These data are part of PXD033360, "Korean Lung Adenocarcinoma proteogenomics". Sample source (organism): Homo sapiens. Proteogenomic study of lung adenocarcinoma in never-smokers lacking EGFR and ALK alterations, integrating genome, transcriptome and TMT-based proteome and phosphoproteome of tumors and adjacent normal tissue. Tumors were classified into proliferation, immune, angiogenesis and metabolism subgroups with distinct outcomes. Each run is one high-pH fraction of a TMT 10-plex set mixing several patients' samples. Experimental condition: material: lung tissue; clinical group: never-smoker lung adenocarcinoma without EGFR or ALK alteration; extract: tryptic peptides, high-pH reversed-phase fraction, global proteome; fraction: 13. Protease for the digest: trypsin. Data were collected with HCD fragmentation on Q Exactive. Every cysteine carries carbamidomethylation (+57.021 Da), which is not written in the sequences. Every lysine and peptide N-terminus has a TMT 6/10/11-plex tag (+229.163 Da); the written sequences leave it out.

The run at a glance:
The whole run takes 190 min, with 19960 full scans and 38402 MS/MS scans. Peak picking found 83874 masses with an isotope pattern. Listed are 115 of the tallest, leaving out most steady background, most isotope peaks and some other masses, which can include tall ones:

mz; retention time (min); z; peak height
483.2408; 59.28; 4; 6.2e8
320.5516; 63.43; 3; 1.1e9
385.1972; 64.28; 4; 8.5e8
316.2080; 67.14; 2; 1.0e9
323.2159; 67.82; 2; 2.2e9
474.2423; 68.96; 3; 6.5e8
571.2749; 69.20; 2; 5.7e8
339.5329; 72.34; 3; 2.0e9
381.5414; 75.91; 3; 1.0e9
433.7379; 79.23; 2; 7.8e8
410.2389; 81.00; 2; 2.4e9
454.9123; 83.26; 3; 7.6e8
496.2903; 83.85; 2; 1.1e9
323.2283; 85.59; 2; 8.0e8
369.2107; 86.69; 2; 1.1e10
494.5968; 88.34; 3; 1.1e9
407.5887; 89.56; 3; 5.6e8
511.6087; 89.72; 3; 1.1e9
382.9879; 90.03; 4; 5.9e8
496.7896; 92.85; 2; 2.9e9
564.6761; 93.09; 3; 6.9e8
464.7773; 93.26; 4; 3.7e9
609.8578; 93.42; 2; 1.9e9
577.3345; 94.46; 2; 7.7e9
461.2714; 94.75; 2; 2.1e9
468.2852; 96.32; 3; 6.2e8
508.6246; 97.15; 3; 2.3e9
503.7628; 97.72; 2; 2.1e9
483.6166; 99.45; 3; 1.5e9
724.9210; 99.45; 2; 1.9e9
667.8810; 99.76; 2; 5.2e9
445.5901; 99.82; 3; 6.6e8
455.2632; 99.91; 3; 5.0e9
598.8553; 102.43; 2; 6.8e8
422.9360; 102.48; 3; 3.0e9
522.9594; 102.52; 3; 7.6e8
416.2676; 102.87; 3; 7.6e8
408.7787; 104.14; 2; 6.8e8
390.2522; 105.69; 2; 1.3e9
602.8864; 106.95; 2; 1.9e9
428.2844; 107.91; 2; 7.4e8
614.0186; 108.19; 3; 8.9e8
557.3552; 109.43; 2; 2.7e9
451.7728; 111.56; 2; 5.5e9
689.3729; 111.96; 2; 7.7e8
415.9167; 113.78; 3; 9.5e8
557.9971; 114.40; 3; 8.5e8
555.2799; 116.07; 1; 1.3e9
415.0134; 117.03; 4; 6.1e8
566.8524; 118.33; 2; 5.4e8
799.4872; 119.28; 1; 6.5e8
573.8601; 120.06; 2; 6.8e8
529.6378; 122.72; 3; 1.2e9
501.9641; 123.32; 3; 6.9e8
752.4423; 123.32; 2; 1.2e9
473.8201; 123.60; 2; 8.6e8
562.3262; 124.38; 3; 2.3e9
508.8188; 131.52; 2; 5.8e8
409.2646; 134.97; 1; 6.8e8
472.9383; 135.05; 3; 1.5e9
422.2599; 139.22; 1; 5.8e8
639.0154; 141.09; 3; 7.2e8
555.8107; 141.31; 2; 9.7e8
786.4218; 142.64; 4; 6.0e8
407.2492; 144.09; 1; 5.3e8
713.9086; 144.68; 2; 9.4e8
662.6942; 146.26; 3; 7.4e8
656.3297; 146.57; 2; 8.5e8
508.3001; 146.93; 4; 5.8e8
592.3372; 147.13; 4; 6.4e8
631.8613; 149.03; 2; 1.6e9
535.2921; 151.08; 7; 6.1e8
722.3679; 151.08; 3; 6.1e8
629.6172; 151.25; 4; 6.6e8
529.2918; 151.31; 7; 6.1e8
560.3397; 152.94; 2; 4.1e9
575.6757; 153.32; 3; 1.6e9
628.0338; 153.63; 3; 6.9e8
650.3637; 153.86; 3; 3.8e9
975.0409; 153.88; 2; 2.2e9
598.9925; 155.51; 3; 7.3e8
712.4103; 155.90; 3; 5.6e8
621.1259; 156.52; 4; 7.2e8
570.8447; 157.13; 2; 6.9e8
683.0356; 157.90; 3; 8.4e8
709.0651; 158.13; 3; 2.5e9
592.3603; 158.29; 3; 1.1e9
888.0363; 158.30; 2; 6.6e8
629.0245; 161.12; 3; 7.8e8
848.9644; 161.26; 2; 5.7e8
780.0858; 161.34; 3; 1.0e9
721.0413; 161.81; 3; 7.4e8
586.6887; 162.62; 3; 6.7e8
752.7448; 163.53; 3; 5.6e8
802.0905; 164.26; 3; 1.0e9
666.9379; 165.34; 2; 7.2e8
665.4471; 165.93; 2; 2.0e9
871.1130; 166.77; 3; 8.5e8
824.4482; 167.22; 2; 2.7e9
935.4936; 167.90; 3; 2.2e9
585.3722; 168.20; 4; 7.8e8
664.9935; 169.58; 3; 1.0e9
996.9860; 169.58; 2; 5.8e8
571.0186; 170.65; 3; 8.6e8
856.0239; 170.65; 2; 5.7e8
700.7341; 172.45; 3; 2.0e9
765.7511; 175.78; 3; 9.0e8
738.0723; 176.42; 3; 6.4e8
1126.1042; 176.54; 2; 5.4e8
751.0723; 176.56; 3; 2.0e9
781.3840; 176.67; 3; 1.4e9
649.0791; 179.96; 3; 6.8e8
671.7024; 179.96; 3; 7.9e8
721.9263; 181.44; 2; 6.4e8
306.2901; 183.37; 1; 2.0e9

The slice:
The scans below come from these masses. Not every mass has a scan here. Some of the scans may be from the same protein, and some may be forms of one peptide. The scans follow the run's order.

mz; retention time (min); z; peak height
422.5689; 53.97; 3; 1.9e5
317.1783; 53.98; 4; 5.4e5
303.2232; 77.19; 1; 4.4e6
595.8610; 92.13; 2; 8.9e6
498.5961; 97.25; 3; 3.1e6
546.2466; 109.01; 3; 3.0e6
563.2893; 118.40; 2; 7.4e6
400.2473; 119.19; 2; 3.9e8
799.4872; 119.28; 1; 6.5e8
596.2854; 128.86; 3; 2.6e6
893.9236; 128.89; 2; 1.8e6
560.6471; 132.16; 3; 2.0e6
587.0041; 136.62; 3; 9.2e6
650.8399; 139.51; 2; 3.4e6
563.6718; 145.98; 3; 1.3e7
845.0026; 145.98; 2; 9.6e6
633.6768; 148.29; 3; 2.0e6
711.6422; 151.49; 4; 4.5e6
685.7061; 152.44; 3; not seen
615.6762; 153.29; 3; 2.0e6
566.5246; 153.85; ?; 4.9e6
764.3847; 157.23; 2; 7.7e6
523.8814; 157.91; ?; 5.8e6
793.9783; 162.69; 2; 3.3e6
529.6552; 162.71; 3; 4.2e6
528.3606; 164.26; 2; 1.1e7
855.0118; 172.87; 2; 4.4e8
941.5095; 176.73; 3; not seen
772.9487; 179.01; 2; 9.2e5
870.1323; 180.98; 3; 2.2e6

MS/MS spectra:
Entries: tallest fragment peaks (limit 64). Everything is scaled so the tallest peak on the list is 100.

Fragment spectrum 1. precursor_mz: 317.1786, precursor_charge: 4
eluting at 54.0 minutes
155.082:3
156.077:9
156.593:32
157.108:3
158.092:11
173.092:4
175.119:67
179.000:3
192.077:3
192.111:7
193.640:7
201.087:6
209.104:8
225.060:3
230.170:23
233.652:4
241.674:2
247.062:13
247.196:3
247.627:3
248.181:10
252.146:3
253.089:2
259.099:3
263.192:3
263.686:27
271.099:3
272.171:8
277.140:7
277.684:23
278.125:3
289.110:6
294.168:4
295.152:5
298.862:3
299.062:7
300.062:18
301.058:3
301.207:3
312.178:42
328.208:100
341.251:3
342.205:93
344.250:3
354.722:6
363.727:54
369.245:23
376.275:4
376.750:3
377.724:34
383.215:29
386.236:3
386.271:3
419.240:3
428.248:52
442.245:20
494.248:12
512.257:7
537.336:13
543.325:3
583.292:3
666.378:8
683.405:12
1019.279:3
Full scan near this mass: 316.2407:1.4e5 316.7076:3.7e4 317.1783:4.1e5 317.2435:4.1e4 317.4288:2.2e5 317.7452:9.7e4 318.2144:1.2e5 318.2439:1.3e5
Best match: RPAEAEAHR
Estimated probability: 0.99
Protein: Flotillin-2 (FLOT2, Q14254)
Fragment annotation: b4 2+ = 342.205 | y1 = 175.119 | y2 = 312.178 | b5 2+ = 377.724 | y2 2+ = 156.593 | y3 = 383.215 | whole tag = 230.170 | b3 2+ = 277.684 | b6 2+ = 442.245 | b3-NH3 = 537.336 | b4 = 683.405 | y4-H2O = 494.248 | y1-NH3 = 158.092 | b4-NH3 = 666.378 | int(AH) = 209.104 | y4 = 512.257 | b1 2+ = 193.640 | y3 2+ = 192.111 | int(AE) = 201.087 | y2-NH3 = 295.152 | int(AE-CO) = 173.092 | b2-NH3 2+ = 233.652 | y2-H2O = 294.168 | b1 = 386.271 | y1-H2O = 157.108 | y5 = 583.292 | y4-H2O 2+ = 247.627

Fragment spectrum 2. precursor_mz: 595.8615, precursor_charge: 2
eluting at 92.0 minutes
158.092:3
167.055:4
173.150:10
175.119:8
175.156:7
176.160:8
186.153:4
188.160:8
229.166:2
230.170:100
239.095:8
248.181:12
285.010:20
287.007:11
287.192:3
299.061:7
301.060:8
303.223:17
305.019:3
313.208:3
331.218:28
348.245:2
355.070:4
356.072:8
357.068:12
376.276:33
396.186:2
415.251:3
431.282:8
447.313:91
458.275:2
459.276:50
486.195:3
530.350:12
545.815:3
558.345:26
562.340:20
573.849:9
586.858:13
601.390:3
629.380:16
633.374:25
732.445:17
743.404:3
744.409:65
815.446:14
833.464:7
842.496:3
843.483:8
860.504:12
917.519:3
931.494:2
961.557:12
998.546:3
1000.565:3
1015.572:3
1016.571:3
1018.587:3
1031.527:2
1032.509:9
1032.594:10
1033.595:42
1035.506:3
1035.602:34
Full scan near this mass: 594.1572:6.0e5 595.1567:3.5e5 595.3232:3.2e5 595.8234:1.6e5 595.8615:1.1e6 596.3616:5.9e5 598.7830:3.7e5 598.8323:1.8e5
Best match: TQVADAK
Estimated probability: 0.99
Protein: Inter-alpha-trypsin inhibitor heavy chain H2 (ITIH2, P19823)
Fragment annotation: whole tag = 230.170 | y2 = 447.313 | b5 = 744.409 | b2 = 459.276 | y1 = 376.276 | b1 = 331.218 | b3 = 558.345 | y4 = 633.374 | y3 = 562.340 | a1 = 303.223 | y5 = 732.445 | b4 = 629.380 | b6 = 815.446 | precursor-H2O 2+ = 586.858 | y6 = 860.504 | a3 = 530.350 | a2 = 431.282 | y6-NH3 = 843.483 | y6-H2O = 842.496 | a4 = 601.390

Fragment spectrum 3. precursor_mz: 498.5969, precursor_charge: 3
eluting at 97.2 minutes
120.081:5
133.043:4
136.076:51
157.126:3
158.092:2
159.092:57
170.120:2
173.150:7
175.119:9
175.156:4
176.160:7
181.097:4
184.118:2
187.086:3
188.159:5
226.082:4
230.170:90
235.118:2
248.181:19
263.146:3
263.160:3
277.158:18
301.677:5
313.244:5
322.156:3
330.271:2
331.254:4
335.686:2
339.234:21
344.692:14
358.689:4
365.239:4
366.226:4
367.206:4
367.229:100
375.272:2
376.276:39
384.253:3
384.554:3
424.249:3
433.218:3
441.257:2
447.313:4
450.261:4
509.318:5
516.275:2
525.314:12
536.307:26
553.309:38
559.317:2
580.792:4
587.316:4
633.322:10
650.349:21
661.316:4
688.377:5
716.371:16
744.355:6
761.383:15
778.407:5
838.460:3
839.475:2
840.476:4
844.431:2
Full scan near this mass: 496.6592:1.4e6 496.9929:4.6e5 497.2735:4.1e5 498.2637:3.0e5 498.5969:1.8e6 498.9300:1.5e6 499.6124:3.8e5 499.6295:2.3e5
Best match: HWYQNCK
Estimated probability: 0.99
Protein: 2'-5'-oligoadenylate synthase 1 (OAS1, P00973)
Fragment annotation: b1 = 367.229 | whole tag = 230.170 | immonium W = 159.092 | immonium Y = 136.076 | y1 = 376.276 | b2 = 553.309 | y2 = 536.307 | y3 = 650.349 | a1 = 339.234 | b2 2+ = 277.158 | b3 = 716.371 | y4-NH3 = 761.383 | a2 = 525.314 | y3-NH3 = 633.322 | a3 = 688.377 | y4 = 778.407 | b3 2+ = 358.689 | immonium C(cam) = 133.043 | b1 2+ = 184.118 | b4 = 844.431

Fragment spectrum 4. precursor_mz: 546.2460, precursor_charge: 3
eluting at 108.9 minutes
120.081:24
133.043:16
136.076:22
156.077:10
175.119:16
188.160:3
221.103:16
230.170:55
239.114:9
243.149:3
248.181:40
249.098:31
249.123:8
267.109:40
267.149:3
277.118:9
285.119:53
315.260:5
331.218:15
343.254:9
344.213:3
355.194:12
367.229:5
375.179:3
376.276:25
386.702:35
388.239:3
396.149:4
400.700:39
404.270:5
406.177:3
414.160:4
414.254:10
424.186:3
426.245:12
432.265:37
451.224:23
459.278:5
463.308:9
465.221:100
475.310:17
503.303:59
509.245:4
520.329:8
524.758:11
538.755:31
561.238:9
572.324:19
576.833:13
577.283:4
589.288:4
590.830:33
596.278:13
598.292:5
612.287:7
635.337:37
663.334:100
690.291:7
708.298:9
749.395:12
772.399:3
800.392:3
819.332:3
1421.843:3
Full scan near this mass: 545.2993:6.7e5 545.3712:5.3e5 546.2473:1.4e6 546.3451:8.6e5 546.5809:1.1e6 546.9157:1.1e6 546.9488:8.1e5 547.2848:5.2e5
Best match: TTACHEFFEHE
Estimated probability: 0.99
Protein: Protein S100-B (S100B, P04271)
Fragment annotation: b6 2+ = 465.221 | b4 = 663.334 | b3 = 503.303 | whole tag = 230.170 | y2 = 285.119 | y2-H2O = 267.109 | b5 2+ = 400.700 | b2 = 432.265 | a4 = 635.337 | b7 2+ = 538.755 | immonium F = 120.081 | a3 = 475.310 | immonium C(cam) = 133.043 | b1 = 331.218 | b2-H2O = 414.254 | y5 = 708.298 | int(EF) = 277.118 | int(EF-CO) = 249.123 | y5-H2O = 690.291 | b8 2+ = 612.287 | a2 = 404.270 | y3 = 414.160 | y3-H2O = 396.149 | y6-H2O = 819.332 | a5 = 772.399 | int(EFF) = 424.186 | b5 = 800.392 | int(EFF-H2O) = 406.177

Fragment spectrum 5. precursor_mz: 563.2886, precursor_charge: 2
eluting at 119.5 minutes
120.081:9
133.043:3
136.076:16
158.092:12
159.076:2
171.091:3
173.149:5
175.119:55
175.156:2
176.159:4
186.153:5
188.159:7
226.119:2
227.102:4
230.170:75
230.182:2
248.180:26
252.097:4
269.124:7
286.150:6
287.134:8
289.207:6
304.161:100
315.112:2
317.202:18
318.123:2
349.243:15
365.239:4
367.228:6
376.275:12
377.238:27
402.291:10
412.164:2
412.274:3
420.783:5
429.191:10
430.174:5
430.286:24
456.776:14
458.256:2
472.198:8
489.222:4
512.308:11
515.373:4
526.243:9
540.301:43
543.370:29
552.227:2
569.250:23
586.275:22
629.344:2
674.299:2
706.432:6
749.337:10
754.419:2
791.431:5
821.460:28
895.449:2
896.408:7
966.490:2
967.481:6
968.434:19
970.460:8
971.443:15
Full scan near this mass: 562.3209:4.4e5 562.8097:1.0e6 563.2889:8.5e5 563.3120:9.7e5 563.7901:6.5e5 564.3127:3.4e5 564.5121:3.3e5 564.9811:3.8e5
Best match: FYPPGCR
Estimated probability: 0.99
Protein: Thiol S-methyltransferase TMT1A (TMT1A, Q9H8H3) (or a close relative)
Fragment annotation: whole tag = 230.170 | y1 = 175.119 | b2 = 540.301 | b1 = 377.238 | y5-NH3 = 569.250 | y5 = 586.275 | immonium Y = 136.076 | a1 = 349.243 | y1-NH3 = 158.092 | a2 = 512.308 | y6 = 749.337 | immonium F = 120.081 | y4-NH3 = 472.198 | b5 = 791.431 | y4 = 489.222 | immonium C(cam) = 133.043 | int(PGC) = 315.112 | y2-NH3 = 318.123 | int(PPGC) = 412.164

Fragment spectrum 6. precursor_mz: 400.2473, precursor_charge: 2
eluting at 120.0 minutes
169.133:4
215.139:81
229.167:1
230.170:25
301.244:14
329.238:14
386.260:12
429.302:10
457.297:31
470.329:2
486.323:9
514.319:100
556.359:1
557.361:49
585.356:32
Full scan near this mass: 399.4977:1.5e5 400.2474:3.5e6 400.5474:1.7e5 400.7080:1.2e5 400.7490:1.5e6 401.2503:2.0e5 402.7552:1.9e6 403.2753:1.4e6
Best match: VGAGAPV
Estimated probability: 0.98
Protein: Histone H2AX (H2AX, P16104) (or a close relative)
Fragment annotation: b4 = 514.319 | y2 = 215.139 | a5 = 557.361 | b5 = 585.356 | b3 = 457.297 | whole tag = 230.170 | a1 = 301.244 | b1 = 329.238 | b2 = 386.260 | a3 = 429.302 | a4 = 486.323

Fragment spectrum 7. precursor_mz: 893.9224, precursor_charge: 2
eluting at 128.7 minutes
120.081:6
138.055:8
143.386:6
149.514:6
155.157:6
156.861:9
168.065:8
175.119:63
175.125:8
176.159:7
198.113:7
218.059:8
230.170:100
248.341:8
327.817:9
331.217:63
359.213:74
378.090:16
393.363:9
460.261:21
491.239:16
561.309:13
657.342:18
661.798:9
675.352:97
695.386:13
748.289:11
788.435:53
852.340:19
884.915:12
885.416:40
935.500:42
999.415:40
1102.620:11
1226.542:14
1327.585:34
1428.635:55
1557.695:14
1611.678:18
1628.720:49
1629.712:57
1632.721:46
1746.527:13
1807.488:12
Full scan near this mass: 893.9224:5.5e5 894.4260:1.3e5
Best match: ETTNIFSNCGCVR
Estimated probability: 0.99
Protein: Ataxin-10 (ATXN10, Q9UBB4)
Fragment annotation: whole tag = 230.170 | b4 = 675.352 | b1 = 359.213 | a1 = 331.217 | y1 = 175.119 | y12 = 1428.635 | b5 = 788.435 | b6 = 935.500 | y8 = 999.415 | precursor-NH3 2+ = 885.416 | y11 = 1327.585 | b2 = 460.261 | y7 = 852.340 | b4-H2O = 657.342 | int(CGC) = 378.090 | y4 = 491.239 | y10 = 1226.542 | b3 = 561.309 | precursor-H2O 2+ = 884.915 | y6-NH3 = 748.289 | int(CG) = 218.059 | immonium F = 120.081

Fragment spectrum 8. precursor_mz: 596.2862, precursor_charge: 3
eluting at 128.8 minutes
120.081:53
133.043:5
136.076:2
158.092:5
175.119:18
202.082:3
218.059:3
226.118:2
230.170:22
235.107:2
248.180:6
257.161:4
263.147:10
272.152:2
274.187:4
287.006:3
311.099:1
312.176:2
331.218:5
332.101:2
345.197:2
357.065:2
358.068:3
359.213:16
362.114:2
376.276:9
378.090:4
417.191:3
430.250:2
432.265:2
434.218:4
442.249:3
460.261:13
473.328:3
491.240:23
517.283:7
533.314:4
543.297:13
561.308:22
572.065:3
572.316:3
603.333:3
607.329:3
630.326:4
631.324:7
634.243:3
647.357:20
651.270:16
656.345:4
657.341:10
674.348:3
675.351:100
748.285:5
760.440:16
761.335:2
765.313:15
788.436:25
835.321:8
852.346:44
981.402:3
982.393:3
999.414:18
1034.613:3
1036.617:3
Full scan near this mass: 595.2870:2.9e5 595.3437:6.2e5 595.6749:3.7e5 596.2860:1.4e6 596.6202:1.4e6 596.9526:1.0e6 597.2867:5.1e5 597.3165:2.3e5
The same neutral mass as scan 7, at another charge and at about the same time. The peaks in common include scan 7's b2, b3, b4, b5, y1, y4, y7 and y8.
Best match: ETTNIFSNCGCVR
Estimated probability: 0.99
Protein: Ataxin-10 (ATXN10, Q9UBB4)
Fragment annotation: b4 = 675.351 | immonium F = 120.081 | y7 = 852.346 | b5 = 788.436 | y4 = 491.240 | b3 = 561.308 | whole tag = 230.170 | a4 = 647.357 | y8 = 999.414 | y1 = 175.119 | b1 = 359.213 | y5 = 651.270 | a5 = 760.440 | y6 = 765.313 | b2 = 460.261 | b3-H2O = 543.297 | b4-H2O = 657.341 | y7-NH3 = 835.321 | immonium C(cam) = 133.043 | y6-NH3 = 748.285 | a1 = 331.218 | y1-NH3 = 158.092 | int(CGC) = 378.090 | y2 = 274.187 | y2-NH3 = 257.161 | y3 = 434.218 | a3 = 533.314 | y8-H2O = 981.402 | b2-H2O = 442.249 | int(CG) = 218.059 | y5-NH3 = 634.243 | int(SN) = 202.082 | y8-NH3 = 982.393 | y3-NH3 = 417.191 | a2 = 432.265 | int(NCG) = 332.101 | int(FS) = 235.107 | int(SNC) = 362.114

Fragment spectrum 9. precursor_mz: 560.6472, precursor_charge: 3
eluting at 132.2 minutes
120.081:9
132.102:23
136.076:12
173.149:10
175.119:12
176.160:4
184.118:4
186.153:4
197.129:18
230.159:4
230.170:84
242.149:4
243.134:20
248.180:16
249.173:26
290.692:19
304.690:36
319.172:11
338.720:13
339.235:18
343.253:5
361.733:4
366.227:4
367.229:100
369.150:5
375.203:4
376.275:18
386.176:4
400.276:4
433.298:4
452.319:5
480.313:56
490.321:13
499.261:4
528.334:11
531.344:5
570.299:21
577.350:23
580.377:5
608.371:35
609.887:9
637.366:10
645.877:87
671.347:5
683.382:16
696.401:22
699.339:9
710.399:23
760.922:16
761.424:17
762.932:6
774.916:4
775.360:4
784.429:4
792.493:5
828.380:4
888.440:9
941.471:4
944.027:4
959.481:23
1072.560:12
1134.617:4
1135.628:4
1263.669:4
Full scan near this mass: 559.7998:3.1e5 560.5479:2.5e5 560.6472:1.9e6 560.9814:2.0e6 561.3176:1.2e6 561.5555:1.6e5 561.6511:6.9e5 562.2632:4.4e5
Best match: HLQLAIRNDEEL
Estimated probability: 0.99
Protein: Histone H2AX (H2AX, P16104) (or a close relative)
Fragment annotation: b1 = 367.229 | b9 2+ = 645.877 | whole tag = 230.170 | b2 = 480.313 | b3 2+ = 304.690 | b3 = 608.371 | y8 = 959.481 | b10 2+ = 710.399 | y1 = 132.102 | y2-H2O = 243.134 | a1 = 339.235 | y9 = 1072.560 | b9-NH3 2+ = 637.366 | y7 = 888.440 | b7 2+ = 531.344 | a3 = 580.377 | b5 = 792.493 | a2 = 452.319 | int(IRND) = 499.261 | y8-H2O = 941.471 | b1 2+ = 184.118 | b11 2+ = 774.916 | int(RND) = 386.176 | y6 = 775.360 | int(LQ) = 242.149

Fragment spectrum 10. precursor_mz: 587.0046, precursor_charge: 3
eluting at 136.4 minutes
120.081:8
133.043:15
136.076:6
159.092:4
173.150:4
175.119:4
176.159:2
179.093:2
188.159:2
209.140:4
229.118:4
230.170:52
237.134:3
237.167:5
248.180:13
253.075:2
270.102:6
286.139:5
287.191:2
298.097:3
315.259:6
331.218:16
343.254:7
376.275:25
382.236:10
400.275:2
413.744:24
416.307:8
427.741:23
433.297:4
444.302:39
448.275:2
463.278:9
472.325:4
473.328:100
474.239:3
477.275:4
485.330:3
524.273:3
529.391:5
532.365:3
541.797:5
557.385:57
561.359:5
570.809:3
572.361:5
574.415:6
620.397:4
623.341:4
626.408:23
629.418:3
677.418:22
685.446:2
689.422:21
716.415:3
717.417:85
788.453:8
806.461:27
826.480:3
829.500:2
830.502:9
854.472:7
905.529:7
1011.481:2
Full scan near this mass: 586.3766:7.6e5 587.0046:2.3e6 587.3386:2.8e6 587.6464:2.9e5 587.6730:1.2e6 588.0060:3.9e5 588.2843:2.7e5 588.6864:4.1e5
Best match: TIICHVEGFPK
Estimated probability: 0.99
Protein: CD166 antigen (ALCAM, Q13740)
Fragment annotation: y2 = 473.328 | b4 = 717.417 | b3 = 557.385 | whole tag = 230.170 | b2 = 444.302 | y5 = 806.461 | y1 = 376.275 | b5 2+ = 427.741 | y4 = 677.418 | a4 = 689.422 | b1 = 331.218 | immonium C(cam) = 133.043 | a2 = 416.307 | y5-H2O = 788.453 | immonium F = 120.081 | b5 = 854.472 | y6 = 905.529 | int(CH-CO) = 270.102 | int(VEG) = 286.139 | y2 2+ = 237.167 | b7 2+ = 541.797 | a3 = 529.391 | b6 2+ = 477.275 | y3 = 620.397 | int(HV-CO) = 209.140 | int(VE) = 229.118 | a5 = 826.480 | int(HV) = 237.134 | int(CH) = 298.097

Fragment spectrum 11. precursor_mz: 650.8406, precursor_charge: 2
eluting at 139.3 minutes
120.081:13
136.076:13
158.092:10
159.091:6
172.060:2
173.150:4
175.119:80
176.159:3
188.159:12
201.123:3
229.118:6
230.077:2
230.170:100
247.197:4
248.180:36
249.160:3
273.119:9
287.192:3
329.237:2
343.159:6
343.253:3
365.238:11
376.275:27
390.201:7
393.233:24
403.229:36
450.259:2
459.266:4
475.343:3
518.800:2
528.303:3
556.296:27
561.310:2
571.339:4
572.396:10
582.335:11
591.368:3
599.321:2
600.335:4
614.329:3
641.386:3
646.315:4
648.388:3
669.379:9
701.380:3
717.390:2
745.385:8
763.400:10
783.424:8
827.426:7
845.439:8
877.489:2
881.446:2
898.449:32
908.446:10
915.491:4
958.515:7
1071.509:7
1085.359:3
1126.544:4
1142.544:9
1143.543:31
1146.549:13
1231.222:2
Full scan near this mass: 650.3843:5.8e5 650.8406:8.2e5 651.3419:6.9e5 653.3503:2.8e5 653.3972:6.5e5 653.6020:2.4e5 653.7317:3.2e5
Best match: YYLNDLDR
Estimated probability: 0.99
Protein: Guanine nucleotide-binding protein G(i) subunit alpha-3 (GNAI3, P08754) (or a close relative)
Fragment annotation: whole tag = 230.170 | y1 = 175.119 | y3 = 403.229 | b5 = 898.449 | b2 = 556.296 | b1 = 393.233 | immonium Y = 136.076 | a1 = 365.238 | y1-NH3 = 158.092 | y7 = 908.446 | b3 = 669.379 | y2-NH3 = 273.119 | y6 = 745.385 | b4 = 783.424 | int(DL) = 229.118 | int(LND) = 343.159 | int(DL-CO) = 201.123 | a3 = 641.386 | a2 = 528.303 | int(ND) = 230.077

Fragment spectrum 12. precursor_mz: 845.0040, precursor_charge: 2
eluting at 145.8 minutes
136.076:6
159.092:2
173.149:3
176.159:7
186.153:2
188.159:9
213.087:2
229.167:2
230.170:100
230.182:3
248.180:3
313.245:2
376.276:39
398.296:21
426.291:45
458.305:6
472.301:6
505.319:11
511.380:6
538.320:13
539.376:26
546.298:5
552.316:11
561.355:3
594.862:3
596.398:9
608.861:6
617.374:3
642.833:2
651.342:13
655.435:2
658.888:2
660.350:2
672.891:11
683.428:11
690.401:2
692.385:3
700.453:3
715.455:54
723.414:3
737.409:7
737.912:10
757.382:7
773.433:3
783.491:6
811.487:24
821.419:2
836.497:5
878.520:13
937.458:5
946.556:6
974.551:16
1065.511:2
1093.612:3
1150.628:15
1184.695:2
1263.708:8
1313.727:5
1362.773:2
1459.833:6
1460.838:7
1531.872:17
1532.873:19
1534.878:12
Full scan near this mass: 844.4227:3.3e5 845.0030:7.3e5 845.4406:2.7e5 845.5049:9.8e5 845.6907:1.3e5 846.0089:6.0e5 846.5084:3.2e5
Best match: PVIGSQYPLEK
Estimated probability: 0.99
Protein: Quinone oxidoreductase (CRYZ, Q08257)
Fragment annotation: whole tag = 230.170 | y4 = 715.455 | b2 = 426.291 | y1 = 376.276 | b3 = 539.376 | b6 = 811.487 | a2 = 398.296 | b7 = 974.551 | y8 = 1150.628 | y5 = 878.520 | b5 = 683.428 | y2 = 505.319 | y10-H2O 2+ = 672.891 | b4 = 596.398 | y9 = 1263.708 | a3 = 511.380 | a6 = 783.491 | immonium Y = 136.076 | a7 = 946.556 | precursor-NH3 2+ = 836.497 | b10 = 1313.727 | y7 = 1093.612 | b9 = 1184.695 | a5 = 655.435 | y10 = 1362.773

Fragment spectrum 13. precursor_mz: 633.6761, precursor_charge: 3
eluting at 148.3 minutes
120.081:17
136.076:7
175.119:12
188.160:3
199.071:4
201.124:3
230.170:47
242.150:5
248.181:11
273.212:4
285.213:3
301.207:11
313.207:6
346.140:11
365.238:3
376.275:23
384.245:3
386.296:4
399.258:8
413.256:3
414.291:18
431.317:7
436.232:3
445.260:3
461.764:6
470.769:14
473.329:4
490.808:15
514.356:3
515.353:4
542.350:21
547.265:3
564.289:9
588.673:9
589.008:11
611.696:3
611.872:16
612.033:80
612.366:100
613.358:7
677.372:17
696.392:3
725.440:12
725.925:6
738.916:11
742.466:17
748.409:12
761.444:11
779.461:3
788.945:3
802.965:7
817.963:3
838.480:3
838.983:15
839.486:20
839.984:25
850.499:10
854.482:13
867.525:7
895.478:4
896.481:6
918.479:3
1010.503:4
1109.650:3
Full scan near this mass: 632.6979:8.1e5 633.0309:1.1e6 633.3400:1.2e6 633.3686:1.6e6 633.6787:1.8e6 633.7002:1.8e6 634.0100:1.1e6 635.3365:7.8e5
Best match: ALQVM(+15.99)TDFAIQFNR
Estimated probability: 0.90
Protein: AP-1 complex subunit beta-1 (AP1B1, Q10567)
Fragment annotation: whole tag = 230.170 | b3 = 542.350 | b2 = 414.291 | immonium F = 120.081 | y5 = 677.372 | y1 = 175.119 | y6 = 748.409 | b1 = 301.207 | y4 = 564.289 | a1 = 273.212 | y8 = 1010.503 | y7 = 895.478 | a2 = 386.296 | y3 = 436.232 | a3 = 514.356 | y4-NH3 = 547.265

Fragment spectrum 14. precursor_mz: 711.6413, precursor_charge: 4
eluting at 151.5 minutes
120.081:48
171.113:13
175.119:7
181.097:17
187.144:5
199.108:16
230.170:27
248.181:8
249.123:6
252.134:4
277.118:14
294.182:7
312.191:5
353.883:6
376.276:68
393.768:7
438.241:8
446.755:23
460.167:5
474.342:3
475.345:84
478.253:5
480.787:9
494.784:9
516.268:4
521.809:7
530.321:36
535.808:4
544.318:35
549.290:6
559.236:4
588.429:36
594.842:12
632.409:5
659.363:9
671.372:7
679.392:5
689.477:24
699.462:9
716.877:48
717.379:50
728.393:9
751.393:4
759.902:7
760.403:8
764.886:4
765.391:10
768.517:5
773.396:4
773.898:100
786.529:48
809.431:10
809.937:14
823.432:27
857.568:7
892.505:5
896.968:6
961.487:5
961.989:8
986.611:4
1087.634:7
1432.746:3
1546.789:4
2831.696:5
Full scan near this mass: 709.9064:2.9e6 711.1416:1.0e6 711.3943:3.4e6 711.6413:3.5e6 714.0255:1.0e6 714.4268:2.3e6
Best match: RFVCM(+15.99)LVTEDNVFEAPTIVK picked at isotope +1
Estimated probability: 0.85
Protein: CD166 antigen (ALCAM, Q13740)
Fragment annotation: y2 = 475.345 | y1 = 376.276 | y5 = 786.529 | immonium F = 120.081 | y3 = 588.429 | whole tag = 230.170 | y4 = 689.477 | b7-CH4SO = 1087.634 | y5 2+ = 393.768 | y6 = 857.568 | int(PTI-H2O) = 294.182 | y5-H2O = 768.517 | b3 = 632.409 | int(PTI) = 312.191 | int(TEDN) = 460.167 | y7 = 986.611 | b11-CH4SO = 1546.789 | b10-CH4SO = 1432.746

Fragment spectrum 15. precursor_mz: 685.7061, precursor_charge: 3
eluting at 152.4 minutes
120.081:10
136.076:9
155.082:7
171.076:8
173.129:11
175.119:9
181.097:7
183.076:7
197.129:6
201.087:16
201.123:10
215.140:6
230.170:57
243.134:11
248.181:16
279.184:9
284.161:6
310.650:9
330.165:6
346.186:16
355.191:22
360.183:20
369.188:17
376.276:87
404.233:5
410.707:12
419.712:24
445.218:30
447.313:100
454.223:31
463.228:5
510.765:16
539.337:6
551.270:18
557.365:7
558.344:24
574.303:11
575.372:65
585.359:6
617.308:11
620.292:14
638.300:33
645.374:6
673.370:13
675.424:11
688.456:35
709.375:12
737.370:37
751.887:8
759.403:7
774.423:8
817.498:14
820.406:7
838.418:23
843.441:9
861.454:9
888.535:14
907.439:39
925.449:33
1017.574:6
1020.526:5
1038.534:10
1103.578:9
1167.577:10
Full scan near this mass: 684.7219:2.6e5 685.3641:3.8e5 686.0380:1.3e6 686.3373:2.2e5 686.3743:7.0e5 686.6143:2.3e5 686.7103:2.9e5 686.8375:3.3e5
Best match: SSM(+15.99)SVTSLEAELQAK
Estimated probability: 0.99
Protein: Sideroflexin-1 (SFXN1, Q9H9B4)
Fragment annotation: y2 = 447.313 | y1 = 376.276 | y3 = 575.372 | whole tag = 230.170 | b7-H2O = 907.439 | b5 = 737.370 | y4 = 688.456 | b4 = 638.300 | b7 = 925.449 | y3-NH3 = 558.344 | b6 = 838.418 | b3 = 551.270 | int(EA) = 201.087 | b4-H2O = 620.292 | y6 = 888.535 | y5 = 817.498 | b5-CH4SO = 673.370 | a5 = 709.375 | int(VT-CO) = 173.129 | int(LE) = 243.134 | b4-CH4SO = 574.303 | b9 = 1167.577 | b8 = 1038.534 | int(VT) = 201.123 | b9-CH4SO = 1103.578 | b7-CH4SO = 861.454 | b6-CH4SO = 774.423 | int(EA-H2O) = 183.076 | b6-H2O = 820.406 | y3-H2O = 557.365 | y7 = 1017.574 | int(LE-CO) = 215.140 | int(SLE) = 330.165 | b2 = 404.233 | b8-H2O = 1020.526

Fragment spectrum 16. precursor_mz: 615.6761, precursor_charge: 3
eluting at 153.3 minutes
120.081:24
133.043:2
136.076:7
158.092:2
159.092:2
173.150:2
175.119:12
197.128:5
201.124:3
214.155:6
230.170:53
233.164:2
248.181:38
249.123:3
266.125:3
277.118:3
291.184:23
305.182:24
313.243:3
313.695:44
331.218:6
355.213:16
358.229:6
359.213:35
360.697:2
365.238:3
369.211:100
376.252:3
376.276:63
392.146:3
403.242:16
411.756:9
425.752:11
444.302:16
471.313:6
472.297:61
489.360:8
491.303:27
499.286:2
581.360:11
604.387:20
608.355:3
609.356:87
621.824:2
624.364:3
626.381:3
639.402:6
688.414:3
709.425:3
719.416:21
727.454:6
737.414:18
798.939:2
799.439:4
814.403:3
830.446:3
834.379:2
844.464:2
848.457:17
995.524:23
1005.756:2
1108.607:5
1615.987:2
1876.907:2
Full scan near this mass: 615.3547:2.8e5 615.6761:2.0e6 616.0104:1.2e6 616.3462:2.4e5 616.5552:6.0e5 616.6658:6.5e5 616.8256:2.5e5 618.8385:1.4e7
Best match: EIHQIFEDLDK
Estimated probability: 0.99
Protein: Ribosomal protein S6 kinase delta-1 (RPS6KC1, Q96S38)
Fragment annotation: b4 2+ = 369.211 | b3 = 609.356 | y1 = 376.276 | b2 = 472.297 | whole tag = 230.170 | b1 = 359.213 | y2 = 491.303 | immonium F = 120.081 | b3 2+ = 305.182 | y6 = 995.524 | y4 = 719.416 | y3 = 604.387 | b4 = 737.414 | y5 = 848.457 | a2 = 444.302 | b5 2+ = 425.752 | a3 = 581.360 | a1 = 331.218 | y7 = 1108.607 | int(FED) = 392.146 | int(FE-CO) = 249.123 | a4 = 709.425 | y5-H2O = 830.446 | int(FE) = 277.118 | int(HQ) = 266.125 | b4-NH3 2+ = 360.697 | b6 2+ = 499.286

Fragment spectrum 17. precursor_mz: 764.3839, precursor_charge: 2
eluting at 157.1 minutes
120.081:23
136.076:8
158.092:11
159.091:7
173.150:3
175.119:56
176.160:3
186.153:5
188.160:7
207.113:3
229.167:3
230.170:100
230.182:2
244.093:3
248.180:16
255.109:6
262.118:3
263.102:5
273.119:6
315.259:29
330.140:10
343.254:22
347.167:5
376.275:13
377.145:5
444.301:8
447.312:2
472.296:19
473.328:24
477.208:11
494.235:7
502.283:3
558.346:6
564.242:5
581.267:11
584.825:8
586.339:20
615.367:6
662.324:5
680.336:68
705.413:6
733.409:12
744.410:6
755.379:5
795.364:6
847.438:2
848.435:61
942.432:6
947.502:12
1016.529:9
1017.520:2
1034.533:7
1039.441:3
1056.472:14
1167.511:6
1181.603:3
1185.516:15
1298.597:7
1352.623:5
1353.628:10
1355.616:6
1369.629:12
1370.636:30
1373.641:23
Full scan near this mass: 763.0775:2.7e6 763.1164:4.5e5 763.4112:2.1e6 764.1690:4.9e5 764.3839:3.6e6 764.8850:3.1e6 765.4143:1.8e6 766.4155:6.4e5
Best match: IENFDVSFGDR
Estimated probability: 0.99
Protein: ATP-binding cassette sub-family F member 3 (ABCF3, Q9NUQ8)
Fragment annotation: whole tag = 230.170 | y6 = 680.336 | b5 = 848.435 | y1 = 175.119 | a1 = 315.259 | immonium F = 120.081 | b1 = 343.254 | b3 = 586.339 | b2 = 472.296 | y10 = 1185.516 | y9 = 1056.472 | b4 = 733.409 | b6 = 947.502 | y1-NH3 = 158.092 | y5 = 581.267 | y4-NH3 = 477.208 | y3-NH3 = 330.140 | b7-H2O = 1016.529 | a2 = 444.301 | b7 = 1034.533 | y4 = 494.235 | y2-NH3 = 273.119 | y8 = 942.432 | a4 = 705.413 | y10-H2O = 1167.511 | y7 = 795.364 | a3 = 558.346 | precursor-H2O 2+ = 755.379 | int(NFD) = 377.145 | int(FD) = 263.102 | y6-H2O = 662.324 | y5-NH3 = 564.242 | y3 = 347.167 | int(EN) = 244.093 | int(NF) = 262.118 | y9-NH3 = 1039.441 | b8 = 1181.603

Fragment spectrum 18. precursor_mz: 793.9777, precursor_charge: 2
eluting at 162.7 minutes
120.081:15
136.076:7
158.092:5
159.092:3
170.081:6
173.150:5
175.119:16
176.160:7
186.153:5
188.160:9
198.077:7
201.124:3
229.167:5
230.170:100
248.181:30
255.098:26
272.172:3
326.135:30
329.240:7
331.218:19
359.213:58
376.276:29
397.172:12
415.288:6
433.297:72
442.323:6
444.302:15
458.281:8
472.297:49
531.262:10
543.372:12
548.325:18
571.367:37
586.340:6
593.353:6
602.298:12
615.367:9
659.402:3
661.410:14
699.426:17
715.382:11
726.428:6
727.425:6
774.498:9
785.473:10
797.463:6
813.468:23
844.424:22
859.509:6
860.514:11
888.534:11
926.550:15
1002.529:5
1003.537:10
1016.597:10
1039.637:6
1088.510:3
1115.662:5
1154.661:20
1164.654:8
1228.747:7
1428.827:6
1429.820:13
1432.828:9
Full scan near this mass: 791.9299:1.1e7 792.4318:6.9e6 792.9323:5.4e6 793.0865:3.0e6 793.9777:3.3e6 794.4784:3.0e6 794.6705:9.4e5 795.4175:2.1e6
Best match: ELVQNLLDGK
Estimated probability: 0.99
Protein: Transcription initiation factor TFIID subunit 4 (TAF4, O00268)
Fragment annotation: whole tag = 230.170 | y2 = 433.297 | b1 = 359.213 | b2 = 472.297 | b3 = 571.367 | y1 = 376.276 | b5 = 813.468 | b8 = 1154.661 | a1 = 331.218 | y3 = 548.325 | b4 = 699.426 | b6 = 926.550 | a2 = 444.302 | y4 = 661.410 | a3 = 543.372 | y6 = 888.534 | precursor-NH3 2+ = 785.473 | y7 = 1016.597 | y5 = 774.498 | y9 = 1228.747 | b7 = 1039.637 | y2-H2O = 415.288 | y8 = 1115.662

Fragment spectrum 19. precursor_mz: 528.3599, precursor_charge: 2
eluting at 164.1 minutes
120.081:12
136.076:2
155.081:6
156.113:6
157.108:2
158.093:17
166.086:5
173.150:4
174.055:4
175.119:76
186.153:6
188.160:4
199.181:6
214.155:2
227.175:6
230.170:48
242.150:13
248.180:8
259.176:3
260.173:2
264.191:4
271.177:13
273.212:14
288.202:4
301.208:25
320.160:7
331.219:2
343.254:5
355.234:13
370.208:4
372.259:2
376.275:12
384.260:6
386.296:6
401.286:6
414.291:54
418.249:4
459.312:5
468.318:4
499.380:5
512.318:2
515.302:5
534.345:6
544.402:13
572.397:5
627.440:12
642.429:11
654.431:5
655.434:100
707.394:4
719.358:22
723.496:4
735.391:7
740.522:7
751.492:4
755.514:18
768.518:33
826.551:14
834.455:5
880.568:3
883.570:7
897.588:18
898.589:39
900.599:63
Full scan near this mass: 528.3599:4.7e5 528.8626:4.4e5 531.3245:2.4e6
Best match: ALLQLLR
Estimated probability: 0.65
Protein: Beta-1,3-N-acetylglucosaminyltransferase manic fringe (MFNG, O00587) (or a close relative), if the peptide is right
Fragment annotation: b4 = 655.434 | y1 = 175.119 | b2 = 414.291 | whole tag = 230.170 | b5 = 768.518 | b1 = 301.208 | y6 = 755.514 | y1-NH3 = 158.093 | a1 = 273.212 | int(LQ) = 242.150 | y2-NH3 = 271.177 | int(LLQ) = 355.234 | a4 = 627.440 | y5 = 642.429 | a5 = 740.522 | int(LL) = 227.175 | a2 = 386.296 | int(LL-CO) = 199.181 | y3-NH3 = 384.260 | y3 = 401.286 | a3 = 499.380 | y2 = 288.202 | b5-NH3 = 751.492 | int(LLQL) = 468.318 | y4-NH3 = 512.318 | int(LQ-CO) = 214.155 | y1-H2O = 157.108

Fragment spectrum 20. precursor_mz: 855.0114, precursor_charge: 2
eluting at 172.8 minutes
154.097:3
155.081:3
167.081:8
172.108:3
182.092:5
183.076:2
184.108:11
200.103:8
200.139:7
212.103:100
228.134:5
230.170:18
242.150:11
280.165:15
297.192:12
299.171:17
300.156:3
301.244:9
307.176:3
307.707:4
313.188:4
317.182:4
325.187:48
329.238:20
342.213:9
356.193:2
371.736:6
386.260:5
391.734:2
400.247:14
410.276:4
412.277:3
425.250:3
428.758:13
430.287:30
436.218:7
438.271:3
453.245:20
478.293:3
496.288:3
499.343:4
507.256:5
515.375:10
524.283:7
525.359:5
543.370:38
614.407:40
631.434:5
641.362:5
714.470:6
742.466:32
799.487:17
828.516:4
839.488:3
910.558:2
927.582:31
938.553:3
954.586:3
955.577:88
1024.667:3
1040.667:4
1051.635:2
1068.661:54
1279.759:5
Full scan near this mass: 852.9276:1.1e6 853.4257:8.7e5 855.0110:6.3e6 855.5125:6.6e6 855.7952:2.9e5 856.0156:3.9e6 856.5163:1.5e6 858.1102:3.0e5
Best match: VTIAQGGVLPNIQAV
Estimated probability: 0.99
Protein: Histone H2AX (H2AX, P16104) (or a close relative)
Fragment annotation: int(PN) = 212.103 | b8 = 955.577 | b9 = 1068.661 | int(LPN) = 325.187 | b4 = 614.407 | b3 = 543.370 | b5 = 742.466 | a8 = 927.582 | b2 = 430.287 | b1 = 329.238 | int(PNIQ) = 453.245 | whole tag = 230.170 | b6 = 799.487 | y3-H2O = 299.171 | int(PN-CO) = 184.108 | int(IQ) = 242.150 | a3 = 515.375 | a1 = 301.244 | int(AQ) = 200.103 | int(PNIQA) = 524.283 | int(NI-CO) = 200.139 | a5 = 714.470 | b3-H2O = 525.359 | y6 = 641.362 | int(NI) = 228.134 | b11 = 1279.759 | a9 = 1040.667 | int(IAQ) = 313.188 | y3 = 317.182 | int(LPNI) = 438.271 | y3-NH3 = 300.156 | int(AQ-CO) = 172.108 | b2-H2O = 412.277 | b7-NH3 = 839.488 | b8-NH3 = 938.553 | int(NIQ) = 356.193 | b9-NH3 = 1051.635

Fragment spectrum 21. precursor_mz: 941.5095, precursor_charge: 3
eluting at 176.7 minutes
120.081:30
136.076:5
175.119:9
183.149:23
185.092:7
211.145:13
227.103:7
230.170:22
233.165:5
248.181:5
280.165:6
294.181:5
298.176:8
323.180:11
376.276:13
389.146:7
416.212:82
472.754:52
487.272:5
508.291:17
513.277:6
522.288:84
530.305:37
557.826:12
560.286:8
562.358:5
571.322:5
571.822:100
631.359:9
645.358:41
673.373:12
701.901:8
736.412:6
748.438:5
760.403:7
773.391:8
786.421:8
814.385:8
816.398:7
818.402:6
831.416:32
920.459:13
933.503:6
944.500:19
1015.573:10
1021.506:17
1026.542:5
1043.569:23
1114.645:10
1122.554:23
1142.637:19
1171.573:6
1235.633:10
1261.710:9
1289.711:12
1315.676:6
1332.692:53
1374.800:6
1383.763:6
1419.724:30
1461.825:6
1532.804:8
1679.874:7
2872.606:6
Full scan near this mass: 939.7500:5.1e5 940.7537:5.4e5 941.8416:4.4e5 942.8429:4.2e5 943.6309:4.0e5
Best match: GRSDADLVVFLSPLTTFQDQLNR picked at isotope +1
Estimated probability: 0.99
Protein: 2'-5'-oligoadenylate synthase 1 (OAS1, P00973)
Fragment annotation: b9 2+ = 571.822 | b8 2+ = 522.288 | b6 2+ = 416.212 | y11 = 1332.692 | b7 2+ = 472.754 | b4 = 645.358 | y4 = 530.305 | b6 = 831.416 | immonium F = 120.081 | y12 = 1419.724 | b8 = 1043.569 | y9 = 1122.554 | int(PL-CO) = 183.149 | whole tag = 230.170 | b7 = 944.500 | b9 = 1142.637 | y8 = 1021.506 | y7 = 920.459 | int(PL) = 211.145 | b10 = 1289.711 | b4 2+ = 323.180 | a8 = 1015.573 | y10 = 1235.633 | a9 = 1114.645 | a10 = 1261.710 | y1 = 175.119 | b6-NH3 = 814.385 | y6 = 773.391 | y13 = 1532.804 | b11 2+ = 701.901 | int(LSP) = 298.176 | y14 = 1679.874 | int(SP) = 185.092 | int(LSP-H2O) = 280.165 | y11-NH3 = 1315.676 | y4-NH3 = 513.277 | b12-H2O 2+ = 736.412 | b8-NH3 = 1026.542

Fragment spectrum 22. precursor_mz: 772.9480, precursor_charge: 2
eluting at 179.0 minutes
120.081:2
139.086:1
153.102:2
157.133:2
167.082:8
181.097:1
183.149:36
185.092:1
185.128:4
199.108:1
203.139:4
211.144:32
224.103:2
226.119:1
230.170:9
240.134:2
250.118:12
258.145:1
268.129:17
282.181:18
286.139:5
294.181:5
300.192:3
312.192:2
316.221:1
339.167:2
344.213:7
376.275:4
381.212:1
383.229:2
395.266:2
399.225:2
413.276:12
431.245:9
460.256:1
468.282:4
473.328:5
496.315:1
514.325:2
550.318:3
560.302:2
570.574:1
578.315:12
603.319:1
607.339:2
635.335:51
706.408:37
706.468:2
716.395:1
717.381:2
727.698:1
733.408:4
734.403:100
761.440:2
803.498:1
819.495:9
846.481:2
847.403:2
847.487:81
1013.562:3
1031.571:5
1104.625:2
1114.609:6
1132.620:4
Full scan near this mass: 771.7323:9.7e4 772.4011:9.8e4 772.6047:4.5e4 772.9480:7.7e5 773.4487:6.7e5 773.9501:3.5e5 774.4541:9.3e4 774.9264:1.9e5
Best match: NSFGVIPSTPLAI
Estimated probability: 0.99
Protein: AP-2 complex subunit beta (AP2B1, P63010)
Fragment annotation: b5 = 734.403 | b6 = 847.487 | b4 = 635.335 | a5 = 706.408 | int(IP-CO) = 183.149 | int(IP) = 211.144 | int(PLA) = 282.181 | int(PST-H2O) = 268.129 | y4 = 413.276 | b3 = 578.315 | b2 = 431.245 | a6 = 819.495 | whole tag = 230.170 | int(PS-H2O) = 167.082 | b1 = 344.213 | b9-H2O = 1114.609 | b8 = 1031.571 | int(TPL-H2O) = 294.181 | int(PST) = 286.139 | y2 = 203.139 | b9 = 1132.620 | y2-H2O = 185.128 | a3 = 550.318 | b8-H2O = 1013.562 | int(TPL) = 312.192 | int(TPLA) = 383.229 | a9 = 1104.625 | b5-NH3 = 717.381 | int(IPST) = 399.225 | immonium F = 120.081 | y4-H2O = 395.266 | a4 = 607.339 | b3-H2O = 560.302 | y5 = 514.325 | int(TP-H2O) = 181.097 | b5-H2O = 716.395 | y3 = 316.221 | int(PS) = 185.092 | int(TP) = 199.108 | y5-H2O = 496.315

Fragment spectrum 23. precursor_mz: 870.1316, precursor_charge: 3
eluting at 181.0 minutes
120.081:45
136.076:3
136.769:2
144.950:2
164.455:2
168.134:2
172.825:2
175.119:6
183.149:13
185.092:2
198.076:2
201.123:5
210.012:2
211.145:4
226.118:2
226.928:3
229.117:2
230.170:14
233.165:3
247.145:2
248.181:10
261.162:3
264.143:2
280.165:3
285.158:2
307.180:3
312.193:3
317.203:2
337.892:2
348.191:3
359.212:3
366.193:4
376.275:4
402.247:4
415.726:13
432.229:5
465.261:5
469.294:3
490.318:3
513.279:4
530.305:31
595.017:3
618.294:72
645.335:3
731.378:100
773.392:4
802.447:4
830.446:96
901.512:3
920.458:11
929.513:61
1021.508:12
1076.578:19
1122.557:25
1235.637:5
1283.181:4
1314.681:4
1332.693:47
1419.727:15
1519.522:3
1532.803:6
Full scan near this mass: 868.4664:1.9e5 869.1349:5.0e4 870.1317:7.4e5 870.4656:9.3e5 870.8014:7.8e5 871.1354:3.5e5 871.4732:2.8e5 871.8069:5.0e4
Best match: SDADLVVFLSPLTTFQDQLNR
Estimated probability: 0.99
Protein: 2'-5'-oligoadenylate synthase 1 (OAS1, P00973)
Fragment annotation: b5 = 731.378 | b6 = 830.446 | b4 = 618.294 | b7 = 929.513 | y11 = 1332.693 | immonium F = 120.081 | y4 = 530.305 | y9 = 1122.557 | b8 = 1076.578 | y12 = 1419.727 | whole tag = 230.170 | int(PL-CO) = 183.149 | y8 = 1021.508 | y7 = 920.458 | y1 = 175.119 | y13 = 1532.803 | b2 = 432.229 | y10 = 1235.637 | int(LS) = 201.123 | int(PL) = 211.145 | y11-H2O = 1314.681 | a6 = 802.447 | y3 = 402.247 | y6 = 773.392 | y4-NH3 = 513.279 | y5 = 645.335 | int(FL) = 261.162 | int(FL-CO) = 233.165 | int(FLS) = 348.191 | int(PLT) = 312.193 | int(DL) = 229.117 | int(SP) = 185.092 | int(VF) = 247.145 | b1 = 317.203

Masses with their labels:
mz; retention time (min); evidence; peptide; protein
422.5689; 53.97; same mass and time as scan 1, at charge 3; RPAEAEAHR; FLOT2
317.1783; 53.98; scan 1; RPAEAEAHR; FLOT2
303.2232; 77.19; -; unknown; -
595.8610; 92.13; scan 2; TQVADAK; ITIH2
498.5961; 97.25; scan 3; HWYQNCK; OAS1
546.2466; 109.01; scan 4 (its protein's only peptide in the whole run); TTACHEFFEHE; S100B (rests on one peptide)
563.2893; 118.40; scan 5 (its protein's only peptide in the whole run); FYPPGCR; TMT1A (or a close relative) (rests on one peptide)
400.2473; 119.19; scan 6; VGAGAPV; H2AX (or a close relative)
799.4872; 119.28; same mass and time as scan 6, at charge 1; VGAGAPV; H2AX (or a close relative)
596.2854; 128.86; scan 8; ETTNIFSNCGCVR; ATXN10
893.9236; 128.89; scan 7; ETTNIFSNCGCVR; ATXN10
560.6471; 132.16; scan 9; HLQLAIRNDEEL; H2AX (or a close relative)
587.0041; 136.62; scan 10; TIICHVEGFPK; ALCAM
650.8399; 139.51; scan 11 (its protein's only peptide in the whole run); YYLNDLDR; GNAI3 (or a close relative) (rests on one peptide)
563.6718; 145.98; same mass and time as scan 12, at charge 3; PVIGSQYPLEK; CRYZ
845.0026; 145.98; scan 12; PVIGSQYPLEK; CRYZ
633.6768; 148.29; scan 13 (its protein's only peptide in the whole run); ALQVM(+15.99)TDFAIQFNR; AP1B1 (rests on one peptide)
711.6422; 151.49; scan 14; RFVCM(+15.99)LVTEDNVFEAPTIVK picked at isotope +1; ALCAM
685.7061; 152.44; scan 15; SSM(+15.99)SVTSLEAELQAK; SFXN1
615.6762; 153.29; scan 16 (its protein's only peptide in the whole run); EIHQIFEDLDK; RPS6KC1 (rests on one peptide)
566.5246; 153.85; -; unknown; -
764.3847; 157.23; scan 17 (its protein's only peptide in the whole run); IENFDVSFGDR; ABCF3 (rests on one peptide)
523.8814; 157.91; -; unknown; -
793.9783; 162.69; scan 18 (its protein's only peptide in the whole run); ELVQNLLDGK; TAF4 (rests on one peptide)
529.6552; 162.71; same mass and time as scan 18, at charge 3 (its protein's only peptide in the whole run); ELVQNLLDGK; TAF4 (rests on one peptide)
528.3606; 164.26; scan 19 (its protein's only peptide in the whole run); ALLQLLR (uncertain); MFNG (or a close relative), if the peptide is right (rests on one peptide)
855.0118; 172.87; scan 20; VTIAQGGVLPNIQAV; H2AX (or a close relative)
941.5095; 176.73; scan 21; GRSDADLVVFLSPLTTFQDQLNR picked at isotope +1; OAS1
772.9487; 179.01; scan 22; NSFGVIPSTPLAI; AP2B1
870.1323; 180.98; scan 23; SDADLVVFLSPLTTFQDQLNR; OAS1

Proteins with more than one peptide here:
- Scans 3, 21 and 23: 3 peptides of 2'-5'-oligoadenylate synthase 1 (OAS1, P00973). These scans cover residues 72-94 and 214-220 of its 400 residues.
- Scans 6, 9 and 20: 3 peptides of Histone H2AX (H2AX, P16104). These scans cover residues 44-50, 83-94 and 101-115 of its 143 residues. Each could also come from a close relative.
- Scans 10 and 14: 2 peptides of CD166 antigen (ALCAM, Q13740). These scans cover residues 110-129 and 432-442 of its 583 residues.